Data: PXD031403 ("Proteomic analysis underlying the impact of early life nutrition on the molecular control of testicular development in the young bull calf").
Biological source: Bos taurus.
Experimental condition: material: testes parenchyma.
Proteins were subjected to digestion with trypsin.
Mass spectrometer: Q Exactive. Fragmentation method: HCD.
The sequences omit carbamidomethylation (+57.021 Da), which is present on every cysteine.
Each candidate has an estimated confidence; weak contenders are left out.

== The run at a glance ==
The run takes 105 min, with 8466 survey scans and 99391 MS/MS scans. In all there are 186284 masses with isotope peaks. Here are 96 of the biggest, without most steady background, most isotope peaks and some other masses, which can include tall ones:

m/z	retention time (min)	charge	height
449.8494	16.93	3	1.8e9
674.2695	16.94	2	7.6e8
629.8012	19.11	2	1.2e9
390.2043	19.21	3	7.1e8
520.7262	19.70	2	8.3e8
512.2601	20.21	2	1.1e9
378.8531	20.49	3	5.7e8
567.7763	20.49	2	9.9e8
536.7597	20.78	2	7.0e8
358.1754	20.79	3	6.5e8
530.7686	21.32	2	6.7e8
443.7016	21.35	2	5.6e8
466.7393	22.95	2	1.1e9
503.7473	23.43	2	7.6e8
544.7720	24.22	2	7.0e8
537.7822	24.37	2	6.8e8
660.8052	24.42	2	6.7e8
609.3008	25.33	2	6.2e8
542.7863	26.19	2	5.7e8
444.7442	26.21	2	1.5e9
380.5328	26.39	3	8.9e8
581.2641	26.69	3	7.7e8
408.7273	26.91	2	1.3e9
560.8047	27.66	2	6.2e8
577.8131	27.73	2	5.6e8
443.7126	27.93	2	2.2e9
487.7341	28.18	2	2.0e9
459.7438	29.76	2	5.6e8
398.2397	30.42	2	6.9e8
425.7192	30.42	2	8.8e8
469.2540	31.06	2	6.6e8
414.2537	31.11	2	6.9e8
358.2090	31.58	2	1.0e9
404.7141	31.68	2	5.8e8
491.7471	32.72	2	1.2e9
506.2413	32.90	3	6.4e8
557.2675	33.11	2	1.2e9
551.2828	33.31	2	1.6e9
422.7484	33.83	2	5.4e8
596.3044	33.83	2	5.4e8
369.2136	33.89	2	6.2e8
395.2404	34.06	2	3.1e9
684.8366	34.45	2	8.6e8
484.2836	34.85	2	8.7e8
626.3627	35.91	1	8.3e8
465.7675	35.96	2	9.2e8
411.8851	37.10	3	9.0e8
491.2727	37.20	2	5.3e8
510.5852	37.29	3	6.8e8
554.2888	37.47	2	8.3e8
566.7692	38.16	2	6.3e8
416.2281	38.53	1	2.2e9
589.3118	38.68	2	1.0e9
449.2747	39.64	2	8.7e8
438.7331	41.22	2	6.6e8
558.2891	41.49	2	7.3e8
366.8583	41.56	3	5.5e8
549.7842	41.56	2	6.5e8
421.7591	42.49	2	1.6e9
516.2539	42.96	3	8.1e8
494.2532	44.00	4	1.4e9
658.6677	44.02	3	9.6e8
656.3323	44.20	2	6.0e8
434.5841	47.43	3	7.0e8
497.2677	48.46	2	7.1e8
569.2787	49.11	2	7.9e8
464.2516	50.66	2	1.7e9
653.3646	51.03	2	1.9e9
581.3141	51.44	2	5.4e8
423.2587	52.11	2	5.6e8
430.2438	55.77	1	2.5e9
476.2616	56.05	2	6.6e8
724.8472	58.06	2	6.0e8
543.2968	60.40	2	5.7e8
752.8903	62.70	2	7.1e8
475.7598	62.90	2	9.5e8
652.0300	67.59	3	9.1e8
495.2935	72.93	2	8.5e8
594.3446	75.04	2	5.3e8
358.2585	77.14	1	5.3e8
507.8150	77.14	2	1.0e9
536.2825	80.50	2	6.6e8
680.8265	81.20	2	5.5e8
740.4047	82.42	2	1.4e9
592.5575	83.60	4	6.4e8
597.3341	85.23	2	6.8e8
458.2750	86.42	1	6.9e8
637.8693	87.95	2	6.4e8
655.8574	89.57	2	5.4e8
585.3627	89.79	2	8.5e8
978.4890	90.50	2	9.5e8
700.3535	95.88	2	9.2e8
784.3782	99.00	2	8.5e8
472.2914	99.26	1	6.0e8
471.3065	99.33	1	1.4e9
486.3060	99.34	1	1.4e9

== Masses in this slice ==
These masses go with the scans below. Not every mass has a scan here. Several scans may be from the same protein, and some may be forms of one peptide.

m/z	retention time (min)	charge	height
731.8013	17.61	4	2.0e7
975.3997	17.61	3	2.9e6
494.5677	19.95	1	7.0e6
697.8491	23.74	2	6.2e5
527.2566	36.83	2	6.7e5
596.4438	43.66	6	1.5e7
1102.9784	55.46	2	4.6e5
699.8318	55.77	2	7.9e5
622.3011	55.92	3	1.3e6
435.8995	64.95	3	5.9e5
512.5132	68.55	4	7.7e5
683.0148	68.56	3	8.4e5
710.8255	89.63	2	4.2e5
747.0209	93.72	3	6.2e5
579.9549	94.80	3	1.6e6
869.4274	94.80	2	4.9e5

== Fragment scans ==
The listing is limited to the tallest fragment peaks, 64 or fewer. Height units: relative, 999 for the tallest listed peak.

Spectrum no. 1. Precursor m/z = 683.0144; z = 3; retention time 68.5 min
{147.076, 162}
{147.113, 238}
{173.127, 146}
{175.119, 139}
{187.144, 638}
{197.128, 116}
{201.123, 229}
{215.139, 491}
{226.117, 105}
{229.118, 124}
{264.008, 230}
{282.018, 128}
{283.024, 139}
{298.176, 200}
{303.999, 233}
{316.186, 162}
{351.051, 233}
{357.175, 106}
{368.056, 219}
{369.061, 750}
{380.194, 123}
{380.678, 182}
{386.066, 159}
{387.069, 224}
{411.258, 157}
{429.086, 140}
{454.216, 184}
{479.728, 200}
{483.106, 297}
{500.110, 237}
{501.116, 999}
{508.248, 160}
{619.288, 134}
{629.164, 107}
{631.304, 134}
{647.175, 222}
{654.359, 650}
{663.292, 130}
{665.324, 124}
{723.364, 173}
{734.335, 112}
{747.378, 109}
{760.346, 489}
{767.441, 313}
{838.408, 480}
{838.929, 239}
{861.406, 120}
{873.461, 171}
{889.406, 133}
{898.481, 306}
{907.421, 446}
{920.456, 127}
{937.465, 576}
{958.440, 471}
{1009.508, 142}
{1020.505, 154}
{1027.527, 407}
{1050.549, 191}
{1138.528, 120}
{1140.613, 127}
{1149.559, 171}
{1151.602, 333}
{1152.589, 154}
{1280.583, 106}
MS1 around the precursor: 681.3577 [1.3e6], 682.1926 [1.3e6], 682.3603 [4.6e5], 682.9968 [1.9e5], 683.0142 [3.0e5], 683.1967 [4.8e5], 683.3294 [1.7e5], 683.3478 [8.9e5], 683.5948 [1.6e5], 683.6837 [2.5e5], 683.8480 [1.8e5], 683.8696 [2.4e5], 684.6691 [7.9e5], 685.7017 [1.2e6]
Fragment annotation:
* 147.113 = y1 +K
* 654.359 = y6
* 767.441 = y7 +L
* 898.481 = y8 +M
* 1027.527 = y9 +E
* 1140.613 = y10 +I
* 380.194 = b3 +ELH
* 665.324 = b6 +VGE
* 907.421 = b8 +NQ
* 454.216 = b8(2+)
* 1020.505 = b9 +I
* 1149.559 = b10 +E
* 1280.583 = b11 +M
* 1009.508 = y9-H2O
* 747.378 = y13-H2O(2+)
* 889.406 = b8-H2O
* 215.139 = a2
Leading candidate: ELHVGENQIEMLGAEHLK
Certainty: 90%
Alternatives: none in contention
Protein: Leucine-rich repeat-containing protein 40 (LRRC40, A0A3Q1MRT9)

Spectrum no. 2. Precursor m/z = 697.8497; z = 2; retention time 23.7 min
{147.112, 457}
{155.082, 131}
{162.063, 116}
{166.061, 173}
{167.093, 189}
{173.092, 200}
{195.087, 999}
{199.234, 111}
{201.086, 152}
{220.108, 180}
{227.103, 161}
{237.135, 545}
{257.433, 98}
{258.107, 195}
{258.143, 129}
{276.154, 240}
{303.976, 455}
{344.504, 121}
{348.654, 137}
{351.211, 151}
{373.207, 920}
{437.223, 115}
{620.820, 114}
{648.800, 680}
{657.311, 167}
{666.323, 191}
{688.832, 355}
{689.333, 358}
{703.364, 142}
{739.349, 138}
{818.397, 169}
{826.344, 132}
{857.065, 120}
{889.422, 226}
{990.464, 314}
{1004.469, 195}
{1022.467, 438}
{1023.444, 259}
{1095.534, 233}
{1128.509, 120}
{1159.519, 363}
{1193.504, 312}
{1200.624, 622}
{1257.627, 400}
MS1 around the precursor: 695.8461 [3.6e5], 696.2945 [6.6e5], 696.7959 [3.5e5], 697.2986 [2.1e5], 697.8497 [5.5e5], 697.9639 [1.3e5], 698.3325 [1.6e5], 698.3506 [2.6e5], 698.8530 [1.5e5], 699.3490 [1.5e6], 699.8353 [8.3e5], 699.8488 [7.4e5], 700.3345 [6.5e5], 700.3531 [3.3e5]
Fragment annotation:
* 147.112 = y1 +K
* 276.154 = y2 +E
* 373.207 = y3 +P
* 703.364 = y7
* 818.397 = y8 +D
* 889.422 = y9 +A
* 990.464 = y10 +T
* 1200.624 = y12 +PL
* 1257.627 = y13 +G
* 195.087 = b2 +HG
* 258.143 = y2-H2O
* 1004.469 = b11-H2O
* 167.093 = a2
* 688.832 = parent-H2O(2+)
* 689.333 = parent-NH3(2+)
* 155.082 = int. GP
* 173.092 = int. TA
* 227.103 = int. PE
Leading candidate: HGPLTADGTTAPEK
Certainty: 99%
Alternatives: none in contention
Protein: Tenascin XB (TNXB, A0AAA9RSG2)

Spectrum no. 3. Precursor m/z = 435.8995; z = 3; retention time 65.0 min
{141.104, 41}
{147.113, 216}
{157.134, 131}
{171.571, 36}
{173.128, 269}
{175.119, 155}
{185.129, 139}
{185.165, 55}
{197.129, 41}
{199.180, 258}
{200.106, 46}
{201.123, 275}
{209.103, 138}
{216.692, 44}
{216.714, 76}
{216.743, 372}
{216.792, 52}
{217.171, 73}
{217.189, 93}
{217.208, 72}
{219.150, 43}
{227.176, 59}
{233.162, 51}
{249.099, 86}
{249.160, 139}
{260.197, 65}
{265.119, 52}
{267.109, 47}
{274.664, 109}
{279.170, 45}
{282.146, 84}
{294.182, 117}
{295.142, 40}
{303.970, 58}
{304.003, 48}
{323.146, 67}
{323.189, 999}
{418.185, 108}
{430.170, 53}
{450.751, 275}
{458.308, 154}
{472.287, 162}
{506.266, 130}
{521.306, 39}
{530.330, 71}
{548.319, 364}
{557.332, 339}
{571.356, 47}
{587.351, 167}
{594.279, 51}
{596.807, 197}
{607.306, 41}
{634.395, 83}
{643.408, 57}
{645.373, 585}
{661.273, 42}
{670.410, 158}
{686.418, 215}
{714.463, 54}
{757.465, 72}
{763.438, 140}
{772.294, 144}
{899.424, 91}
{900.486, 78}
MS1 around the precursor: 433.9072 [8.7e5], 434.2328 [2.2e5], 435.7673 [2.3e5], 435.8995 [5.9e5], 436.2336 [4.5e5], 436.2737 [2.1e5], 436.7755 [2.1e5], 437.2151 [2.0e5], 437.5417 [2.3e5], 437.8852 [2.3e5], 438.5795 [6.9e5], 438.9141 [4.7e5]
Fragment annotation:
* 147.113 = y1 +K
* 294.182 = y2 +F
* 521.306 = y4 +NL
* 634.395 = y5 +I
* 763.438 = y6 +E
* 900.486 = y7 +H
* 450.751 = y7(2+)
* 596.807 = y9(2+) +YE
* 899.424 = b7
* 506.266 = y8-H2O(2+)
* 249.160 = a2
Leading candidate: LYEHEINLFK
Certainty: 99%
Alternatives: none in contention
Protein: CCAAT/enhancer-binding protein zeta (CEBPZ, F1MHM7)

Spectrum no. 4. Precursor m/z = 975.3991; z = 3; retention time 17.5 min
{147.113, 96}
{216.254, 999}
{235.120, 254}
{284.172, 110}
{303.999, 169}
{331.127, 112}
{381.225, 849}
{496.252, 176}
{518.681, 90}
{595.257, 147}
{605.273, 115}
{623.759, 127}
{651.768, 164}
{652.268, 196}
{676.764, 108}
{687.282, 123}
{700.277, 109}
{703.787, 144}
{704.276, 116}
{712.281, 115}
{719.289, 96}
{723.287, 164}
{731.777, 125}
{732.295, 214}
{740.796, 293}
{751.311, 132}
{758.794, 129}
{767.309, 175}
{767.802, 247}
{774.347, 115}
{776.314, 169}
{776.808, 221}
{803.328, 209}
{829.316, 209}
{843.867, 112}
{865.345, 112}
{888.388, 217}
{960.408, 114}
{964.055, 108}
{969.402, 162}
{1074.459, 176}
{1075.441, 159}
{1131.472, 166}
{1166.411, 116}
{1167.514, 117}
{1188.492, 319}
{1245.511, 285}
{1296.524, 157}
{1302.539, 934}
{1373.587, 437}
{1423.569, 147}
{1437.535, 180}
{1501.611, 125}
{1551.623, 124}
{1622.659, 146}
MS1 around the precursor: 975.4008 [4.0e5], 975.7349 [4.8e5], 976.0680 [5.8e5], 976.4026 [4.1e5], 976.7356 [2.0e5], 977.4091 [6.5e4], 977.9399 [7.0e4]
Fragment annotation:
* 147.113 = y1 +K
* 284.172 = y2 +H
* 381.225 = y3 +P
* 496.252 = y4 +D
* 774.347 = y6 +YD
* 888.388 = y7 +N
* 1074.459 = y9 +GE
* 1131.472 = y10 +G
* 1188.492 = y11 +G
* 1245.511 = y12 +G
* 1302.539 = y13 +G
* 651.768 = y13(2+)
* 1373.587 = y14 +A
* 687.282 = y14(2+)
* 1501.611 = y16 +GA
* 751.311 = y16(2+)
* 843.867 = y19(2+) +GGA
* 331.127 = b3 +TDN
* 676.764 = b17(2+)
* 1423.569 = b18 +A
* 712.281 = b18(2+)
* 740.796 = b19(2+) +G
* 1551.623 = b20 +A
* 776.314 = b20(2+)
* 1622.659 = b21 +A
* 731.777 = b19-H2O(2+)
* 767.309 = b20-H2O(2+)
* 767.802 = b20-NH3(2+)
* 803.328 = b21-NH3(2+)
* 969.402 = parent-H2O(3+)
* 235.120 = int. PH
* 652.268 = y13(2+) 13C
Leading candidate: TDNAGDQHGGGGGGGGGAGAAGGGGGENYDDPHK
Certainty: 99%
Alternatives: none in contention
Protein: Heterogeneous nuclear ribonucleoprotein L (HNRNPL, A0AAA9T365)

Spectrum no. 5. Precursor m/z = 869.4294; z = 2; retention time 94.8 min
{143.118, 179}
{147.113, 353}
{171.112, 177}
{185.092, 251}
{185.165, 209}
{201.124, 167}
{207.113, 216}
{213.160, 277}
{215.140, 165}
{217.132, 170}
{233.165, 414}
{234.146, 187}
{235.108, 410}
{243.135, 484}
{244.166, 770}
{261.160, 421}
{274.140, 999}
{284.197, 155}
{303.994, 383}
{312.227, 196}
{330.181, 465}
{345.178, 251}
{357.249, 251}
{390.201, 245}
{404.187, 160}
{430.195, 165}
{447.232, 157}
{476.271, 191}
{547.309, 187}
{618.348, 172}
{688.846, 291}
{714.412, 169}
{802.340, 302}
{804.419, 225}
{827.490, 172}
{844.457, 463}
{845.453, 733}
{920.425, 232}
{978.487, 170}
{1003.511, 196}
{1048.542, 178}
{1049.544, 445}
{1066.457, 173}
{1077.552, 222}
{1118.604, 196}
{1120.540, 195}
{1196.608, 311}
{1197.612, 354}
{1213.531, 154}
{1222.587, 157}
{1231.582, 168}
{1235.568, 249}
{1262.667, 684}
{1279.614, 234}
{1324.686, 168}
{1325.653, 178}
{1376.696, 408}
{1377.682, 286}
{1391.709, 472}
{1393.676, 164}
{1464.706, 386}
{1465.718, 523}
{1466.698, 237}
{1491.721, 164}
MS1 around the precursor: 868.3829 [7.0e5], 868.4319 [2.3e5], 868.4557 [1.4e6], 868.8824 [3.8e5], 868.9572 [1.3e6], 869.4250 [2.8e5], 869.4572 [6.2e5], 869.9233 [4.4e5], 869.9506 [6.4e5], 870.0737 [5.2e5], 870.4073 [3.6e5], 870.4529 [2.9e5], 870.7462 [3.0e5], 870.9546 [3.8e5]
Fragment annotation:
* 147.113 = y1 +K
* 447.232 = y3 +HY
* 920.425 = y7
* 1120.540 = y9 +SL
* 1235.568 = y10 +D
* 261.160 = b2 +LF
* 390.201 = b3 +E
* 233.165 = a2
Leading candidate: LFELDSLTGEWHYK
Certainty: 90%
Alternatives: none in contention
Protein: Oxysterol-binding protein (OSBPL8, A0A3Q1LU41)
Probably co-isolated: FSIEGSYQLEEVLPK (2+, m/z 869.95): b2 235.108, y2 244.166, y3 357.249, y7 827.490, y9 1118.604, y11 1262.667, y12 1391.709

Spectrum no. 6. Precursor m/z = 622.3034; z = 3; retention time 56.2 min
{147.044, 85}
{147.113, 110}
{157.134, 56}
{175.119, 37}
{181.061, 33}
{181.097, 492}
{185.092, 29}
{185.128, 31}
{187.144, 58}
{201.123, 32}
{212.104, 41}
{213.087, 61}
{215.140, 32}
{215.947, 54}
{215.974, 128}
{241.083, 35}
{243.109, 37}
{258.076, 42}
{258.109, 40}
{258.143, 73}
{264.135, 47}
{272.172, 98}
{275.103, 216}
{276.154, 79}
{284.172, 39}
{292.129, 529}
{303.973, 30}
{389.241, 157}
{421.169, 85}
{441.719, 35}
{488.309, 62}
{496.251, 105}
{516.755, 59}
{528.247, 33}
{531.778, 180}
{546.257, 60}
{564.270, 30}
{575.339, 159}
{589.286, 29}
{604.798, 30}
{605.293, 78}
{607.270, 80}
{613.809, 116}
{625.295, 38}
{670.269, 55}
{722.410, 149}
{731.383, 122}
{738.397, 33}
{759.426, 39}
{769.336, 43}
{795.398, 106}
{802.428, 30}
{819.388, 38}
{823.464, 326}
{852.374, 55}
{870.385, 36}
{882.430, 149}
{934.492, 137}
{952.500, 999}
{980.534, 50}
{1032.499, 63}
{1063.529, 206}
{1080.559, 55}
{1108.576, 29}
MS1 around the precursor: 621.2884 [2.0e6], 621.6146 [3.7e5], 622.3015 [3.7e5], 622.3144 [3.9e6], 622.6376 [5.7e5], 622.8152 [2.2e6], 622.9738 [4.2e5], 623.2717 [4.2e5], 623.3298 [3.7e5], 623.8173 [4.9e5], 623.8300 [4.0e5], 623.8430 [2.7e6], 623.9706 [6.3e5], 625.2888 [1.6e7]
Fragment annotation:
* 147.113 = y1 +K
* 284.172 = y2 +H
* 496.251 = y4 +PD
* 625.295 = y5 +E
* 795.398 = y7 +GL
* 882.430 = y8 +S
* 441.719 = y8(2+)
* 670.269 = b7
* 769.336 = b8 +V
* 870.385 = b9 +T
* 852.374 = b9-H2O
Leading candidate: VPGDEDGVTISGLEPDHK
Certainty: 90%
Alternatives: none in contention
Protein: Tenascin XB (TNXB, A0AAA9RSG2)
Probably co-isolated: YQETFSVIEK (2+, m/z 622.32): y2 276.154, b2 292.129, y3 389.241, b3 421.169, y4 488.309, y5 575.339, y6 722.410, y8 952.500, y9 1080.559

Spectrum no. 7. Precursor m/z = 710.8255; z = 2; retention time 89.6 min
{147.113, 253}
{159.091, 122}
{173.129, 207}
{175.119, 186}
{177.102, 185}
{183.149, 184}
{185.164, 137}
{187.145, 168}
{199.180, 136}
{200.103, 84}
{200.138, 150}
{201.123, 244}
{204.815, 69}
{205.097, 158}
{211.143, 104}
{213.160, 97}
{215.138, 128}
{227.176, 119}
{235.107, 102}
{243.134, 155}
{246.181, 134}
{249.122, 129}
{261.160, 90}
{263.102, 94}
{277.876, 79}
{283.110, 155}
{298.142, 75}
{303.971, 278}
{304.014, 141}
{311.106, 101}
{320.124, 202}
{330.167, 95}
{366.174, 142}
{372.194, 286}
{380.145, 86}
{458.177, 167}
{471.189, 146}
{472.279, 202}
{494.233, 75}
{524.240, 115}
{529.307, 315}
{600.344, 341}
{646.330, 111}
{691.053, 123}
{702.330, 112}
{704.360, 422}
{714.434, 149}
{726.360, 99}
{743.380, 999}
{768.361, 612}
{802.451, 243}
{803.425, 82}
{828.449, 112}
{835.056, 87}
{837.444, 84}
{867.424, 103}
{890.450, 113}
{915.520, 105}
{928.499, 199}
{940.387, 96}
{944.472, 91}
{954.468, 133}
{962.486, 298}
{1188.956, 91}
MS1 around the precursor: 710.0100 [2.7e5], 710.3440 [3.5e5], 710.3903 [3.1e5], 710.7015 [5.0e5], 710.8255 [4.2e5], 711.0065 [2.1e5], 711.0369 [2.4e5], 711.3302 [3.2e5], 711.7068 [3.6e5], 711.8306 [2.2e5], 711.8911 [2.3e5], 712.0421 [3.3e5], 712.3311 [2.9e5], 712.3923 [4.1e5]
Fragment annotation:
* 147.113 = y1 +K
* 524.240 = y4 +TEM[Oxidation]
* 768.361 = y6 +PF
* 867.424 = y7 +V
* 954.468 = y8 +S
* 205.097 = b2 +GF
* 320.124 = b3 +D
* 704.360 = y6-CH4SO
* 803.425 = y7-CH4SO
* 177.102 = a2
Leading candidate: GFDFSVPFTEM[Oxidation]K
Certainty: 99%
Alternatives: none in contention
Protein: Tenascin XB (TNXB, A0AAA9RSG2)

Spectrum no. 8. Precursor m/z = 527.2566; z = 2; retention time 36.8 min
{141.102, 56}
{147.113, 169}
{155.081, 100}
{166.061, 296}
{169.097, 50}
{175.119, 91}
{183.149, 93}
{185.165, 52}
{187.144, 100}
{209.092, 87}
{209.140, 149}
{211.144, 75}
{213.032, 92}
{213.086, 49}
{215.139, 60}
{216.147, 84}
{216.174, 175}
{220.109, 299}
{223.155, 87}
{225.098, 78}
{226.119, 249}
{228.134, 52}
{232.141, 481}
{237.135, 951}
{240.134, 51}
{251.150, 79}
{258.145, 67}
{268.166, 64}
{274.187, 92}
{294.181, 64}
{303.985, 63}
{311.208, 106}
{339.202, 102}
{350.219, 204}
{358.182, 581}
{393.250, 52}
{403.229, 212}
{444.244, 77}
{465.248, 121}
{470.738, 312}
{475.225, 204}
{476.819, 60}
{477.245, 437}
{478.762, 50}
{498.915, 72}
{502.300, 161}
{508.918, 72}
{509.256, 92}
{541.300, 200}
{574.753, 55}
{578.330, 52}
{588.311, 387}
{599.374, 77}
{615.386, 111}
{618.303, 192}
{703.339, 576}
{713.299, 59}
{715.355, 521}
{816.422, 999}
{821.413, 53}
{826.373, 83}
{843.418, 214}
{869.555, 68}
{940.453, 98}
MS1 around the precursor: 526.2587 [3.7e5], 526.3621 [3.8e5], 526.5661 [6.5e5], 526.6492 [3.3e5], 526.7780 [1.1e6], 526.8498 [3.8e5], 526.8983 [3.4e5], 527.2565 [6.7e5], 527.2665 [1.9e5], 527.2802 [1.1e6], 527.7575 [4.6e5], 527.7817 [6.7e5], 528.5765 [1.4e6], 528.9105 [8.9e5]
Fragment annotation: nothing assigned
Leading candidate: unidentified
Some peaks fit a peptide that may have been co-isolated: VHIDIGADGR (2+, m/z 526.78): y1 175.119, y2 232.141, b2 237.135, b3 350.219, b4 465.248, y5 475.225, b5 578.330, y6 588.311, y7 703.339, y8 816.422, b8 821.413

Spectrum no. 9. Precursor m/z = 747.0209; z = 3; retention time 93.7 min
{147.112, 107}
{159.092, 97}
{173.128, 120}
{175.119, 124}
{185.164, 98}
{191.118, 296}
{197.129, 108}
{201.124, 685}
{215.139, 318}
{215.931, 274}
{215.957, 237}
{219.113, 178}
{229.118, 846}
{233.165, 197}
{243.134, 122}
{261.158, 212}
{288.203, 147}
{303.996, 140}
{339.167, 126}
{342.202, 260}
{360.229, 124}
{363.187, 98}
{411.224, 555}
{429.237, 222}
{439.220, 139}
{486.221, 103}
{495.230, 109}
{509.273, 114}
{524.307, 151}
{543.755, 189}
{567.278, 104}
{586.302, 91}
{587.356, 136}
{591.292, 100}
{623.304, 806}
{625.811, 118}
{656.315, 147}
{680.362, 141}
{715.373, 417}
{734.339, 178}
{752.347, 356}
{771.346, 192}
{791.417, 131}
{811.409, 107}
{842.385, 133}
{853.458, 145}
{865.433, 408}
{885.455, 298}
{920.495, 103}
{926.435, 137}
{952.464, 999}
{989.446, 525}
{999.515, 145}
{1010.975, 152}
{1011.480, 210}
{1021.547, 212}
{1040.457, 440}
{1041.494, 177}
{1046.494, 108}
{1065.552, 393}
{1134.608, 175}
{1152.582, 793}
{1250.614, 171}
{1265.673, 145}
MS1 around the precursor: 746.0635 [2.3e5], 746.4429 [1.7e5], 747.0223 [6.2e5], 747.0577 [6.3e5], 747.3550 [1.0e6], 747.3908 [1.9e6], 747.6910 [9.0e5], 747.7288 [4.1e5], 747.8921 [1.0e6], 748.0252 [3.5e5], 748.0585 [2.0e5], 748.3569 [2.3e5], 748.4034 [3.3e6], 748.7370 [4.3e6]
Fragment annotation:
* 147.112 = y1 +K
* 439.220 = y3 +YE
* 567.278 = y4 +Q
* 680.362 = y5 +I
* 811.409 = y6 +M
* 926.435 = y7 +D
* 1040.457 = y8 +N
* 1250.614 = y10 +PL
* 625.811 = y10(2+)
* 1010.975 = y16(2+)
* 1046.494 = y17(2+) +A
* 219.113 = b2 +FA
* 591.292 = b5 +DTR
* 989.446 = b8 +PWD
* 495.230 = b8(2+)
* 543.755 = b9(2+) +P
* 486.221 = b8-H2O(2+)
* 771.346 = b13-H2O(2+)
* 191.118 = a2
* 159.092 = imm. W
* 1011.480 = y16(2+) 13C
Leading candidate: FADTRPWDPLNDMIQYEK
Certainty: 99%
Alternatives: none in contention
Protein: Oxysterol-binding protein (OSBPL8, A0A3Q1LU41)
Probably co-isolated: DLLSLSLEPYSEK (2+, m/z 747.39): b2 229.118, b3 342.202, y3 363.187, b4 429.237, y5 623.304, y6 752.347, y7 865.433, y8 952.464, y9 1065.552, y10 1152.582

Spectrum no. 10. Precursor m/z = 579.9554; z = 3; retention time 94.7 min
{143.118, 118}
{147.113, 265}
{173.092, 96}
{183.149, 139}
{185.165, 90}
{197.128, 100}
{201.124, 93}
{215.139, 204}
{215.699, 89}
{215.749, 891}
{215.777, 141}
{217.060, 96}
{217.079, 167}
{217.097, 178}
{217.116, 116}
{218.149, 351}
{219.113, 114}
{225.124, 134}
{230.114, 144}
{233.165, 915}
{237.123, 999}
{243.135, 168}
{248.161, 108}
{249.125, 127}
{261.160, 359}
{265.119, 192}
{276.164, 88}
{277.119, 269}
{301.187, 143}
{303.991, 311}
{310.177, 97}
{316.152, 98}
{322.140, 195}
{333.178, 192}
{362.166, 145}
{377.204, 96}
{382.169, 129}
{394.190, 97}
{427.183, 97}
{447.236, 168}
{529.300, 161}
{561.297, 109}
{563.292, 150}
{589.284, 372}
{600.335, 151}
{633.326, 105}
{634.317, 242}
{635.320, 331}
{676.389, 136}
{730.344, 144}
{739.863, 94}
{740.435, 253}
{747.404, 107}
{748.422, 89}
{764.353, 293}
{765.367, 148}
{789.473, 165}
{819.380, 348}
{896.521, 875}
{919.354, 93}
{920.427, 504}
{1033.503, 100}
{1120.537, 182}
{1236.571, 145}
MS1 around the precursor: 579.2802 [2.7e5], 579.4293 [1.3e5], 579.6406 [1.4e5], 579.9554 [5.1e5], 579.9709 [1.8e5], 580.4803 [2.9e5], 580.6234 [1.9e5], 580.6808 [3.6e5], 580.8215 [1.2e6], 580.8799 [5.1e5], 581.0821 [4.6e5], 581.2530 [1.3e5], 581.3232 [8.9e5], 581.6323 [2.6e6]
Same neutral mass as scan 5, at another charge and at about the same time. Shared peaks include scan 5's b2, y1, y3, y7 and y9.
Fragment annotation:
* 147.113 = y1 +K
* 310.177 = y2 +Y
* 447.236 = y3 +H
* 819.380 = y6 +GEW
* 920.427 = y7 +T
* 1033.503 = y8 +L
* 1120.537 = y9 +S
* 261.160 = b2 +LF
* 730.344 = y12-H2O(2+)
* 233.165 = a2
* 316.152 = int. LDS
Leading candidate: LFELDSLTGEWHYK
Certainty: 99%
Alternatives: none in contention
Protein: Oxysterol-binding protein (OSBPL8, A0A3Q1LU41)

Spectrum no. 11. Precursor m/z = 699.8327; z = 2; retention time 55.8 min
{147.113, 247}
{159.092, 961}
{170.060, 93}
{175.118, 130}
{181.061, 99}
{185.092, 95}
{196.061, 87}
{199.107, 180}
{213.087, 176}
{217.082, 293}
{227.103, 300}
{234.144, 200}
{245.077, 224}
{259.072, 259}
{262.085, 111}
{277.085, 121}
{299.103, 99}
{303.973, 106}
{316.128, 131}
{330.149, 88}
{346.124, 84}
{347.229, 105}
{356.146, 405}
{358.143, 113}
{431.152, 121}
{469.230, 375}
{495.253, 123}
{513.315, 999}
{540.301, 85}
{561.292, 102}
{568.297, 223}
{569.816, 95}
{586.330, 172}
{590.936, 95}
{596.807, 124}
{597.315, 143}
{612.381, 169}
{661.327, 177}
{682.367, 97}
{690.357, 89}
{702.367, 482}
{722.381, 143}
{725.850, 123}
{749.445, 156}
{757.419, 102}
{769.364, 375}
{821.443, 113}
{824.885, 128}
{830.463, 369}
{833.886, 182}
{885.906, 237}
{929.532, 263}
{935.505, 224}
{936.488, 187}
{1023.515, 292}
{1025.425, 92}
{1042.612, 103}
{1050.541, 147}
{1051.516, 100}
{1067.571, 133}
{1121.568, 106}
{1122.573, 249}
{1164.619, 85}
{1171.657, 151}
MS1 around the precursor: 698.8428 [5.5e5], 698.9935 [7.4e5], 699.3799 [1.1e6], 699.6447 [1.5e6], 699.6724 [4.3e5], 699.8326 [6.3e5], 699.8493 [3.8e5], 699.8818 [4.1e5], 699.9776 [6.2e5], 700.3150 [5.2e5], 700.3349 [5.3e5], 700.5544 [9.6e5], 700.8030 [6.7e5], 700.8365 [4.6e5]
Fragment annotation:
* 147.113 = y1 +K
* 495.253 = y4 +SFN
* 722.381 = y6 +NL
* 821.443 = y7 +V
* 936.488 = y8 +D
* 1023.515 = y9 +S
* 1122.573 = y10 +V
* 277.085 = b2 +EM[Oxidation]
* 213.087 = b2-CH4SO
* 259.072 = b2-H2O
* 358.143 = b3-H2O
Leading candidate: EM[Oxidation]VSDVNLSFNK
Certainty: 90%
Alternatives: none in contention
Protein: Leucine-rich repeat-containing protein 40 (LRRC40, A0A3Q1MRT9)
Probably co-isolated: DEWESEEAADGEHVPLAGR (3+, m/z 699.64): y1 175.118, b2 245.077, b3 431.152, y5 513.315, y6 612.381, y7 749.445, y9 935.505, y11 1121.568

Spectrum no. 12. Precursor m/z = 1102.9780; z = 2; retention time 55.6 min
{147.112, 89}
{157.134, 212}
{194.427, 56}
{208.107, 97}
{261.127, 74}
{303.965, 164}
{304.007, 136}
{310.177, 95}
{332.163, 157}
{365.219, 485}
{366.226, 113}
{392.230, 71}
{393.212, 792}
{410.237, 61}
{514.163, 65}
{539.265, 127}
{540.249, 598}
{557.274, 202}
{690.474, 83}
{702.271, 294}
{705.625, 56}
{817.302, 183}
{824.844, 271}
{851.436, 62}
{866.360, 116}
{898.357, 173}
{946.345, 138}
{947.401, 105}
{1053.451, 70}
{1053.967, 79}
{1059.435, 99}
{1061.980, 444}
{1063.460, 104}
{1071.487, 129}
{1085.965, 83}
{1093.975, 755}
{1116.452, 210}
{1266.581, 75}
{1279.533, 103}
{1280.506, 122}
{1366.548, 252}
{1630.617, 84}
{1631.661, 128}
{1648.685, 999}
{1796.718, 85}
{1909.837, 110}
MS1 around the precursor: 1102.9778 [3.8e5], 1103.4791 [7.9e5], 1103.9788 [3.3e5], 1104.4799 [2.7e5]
Fragment annotation: nothing assigned
Leading candidate: none found

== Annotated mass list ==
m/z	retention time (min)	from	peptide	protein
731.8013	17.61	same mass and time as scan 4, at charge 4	TDNAGDQHGGGGGGGGGAGAAGGGGGENYDDPHK	HNRNPL
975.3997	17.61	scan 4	TDNAGDQHGGGGGGGGGAGAAGGGGGENYDDPHK	HNRNPL
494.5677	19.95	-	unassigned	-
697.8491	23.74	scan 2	HGPLTADGTTAPEK	TNXB
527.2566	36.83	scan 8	unassigned	-
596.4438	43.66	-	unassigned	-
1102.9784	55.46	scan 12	unassigned	-
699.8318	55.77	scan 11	EM[Oxidation]VSDVNLSFNK	LRRC40
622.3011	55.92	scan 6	VPGDEDGVTISGLEPDHK	TNXB
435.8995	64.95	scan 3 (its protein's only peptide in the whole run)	LYEHEINLFK	CEBPZ (rests on one peptide)
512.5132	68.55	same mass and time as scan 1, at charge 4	ELHVGENQIEMLGAEHLK	LRRC40
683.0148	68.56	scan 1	ELHVGENQIEMLGAEHLK	LRRC40
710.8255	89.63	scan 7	GFDFSVPFTEM[Oxidation]K	TNXB
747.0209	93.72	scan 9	FADTRPWDPLNDMIQYEK	OSBPL8
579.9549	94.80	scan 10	LFELDSLTGEWHYK	OSBPL8
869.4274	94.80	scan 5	LFELDSLTGEWHYK	OSBPL8

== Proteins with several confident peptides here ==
- Scans 1 and 11: 2 peptides of Leucine-rich repeat-containing protein 40 (LRRC40, A0A3Q1MRT9). These scans cover residues 269-286 and 449-460 of its 602 residues.
- Scans 2, 6 and 7: 3 peptides of Tenascin XB (TNXB, A0AAA9RSG2). These scans cover residues 1480-1493, 1671-1688 and 4348-4359 of its 4372 residues.
- Scans 5, 9 and 10: 2 peptides of Oxysterol-binding protein (OSBPL8, A0A3Q1LU41). These scans cover residues 744-775 of its 902 residues.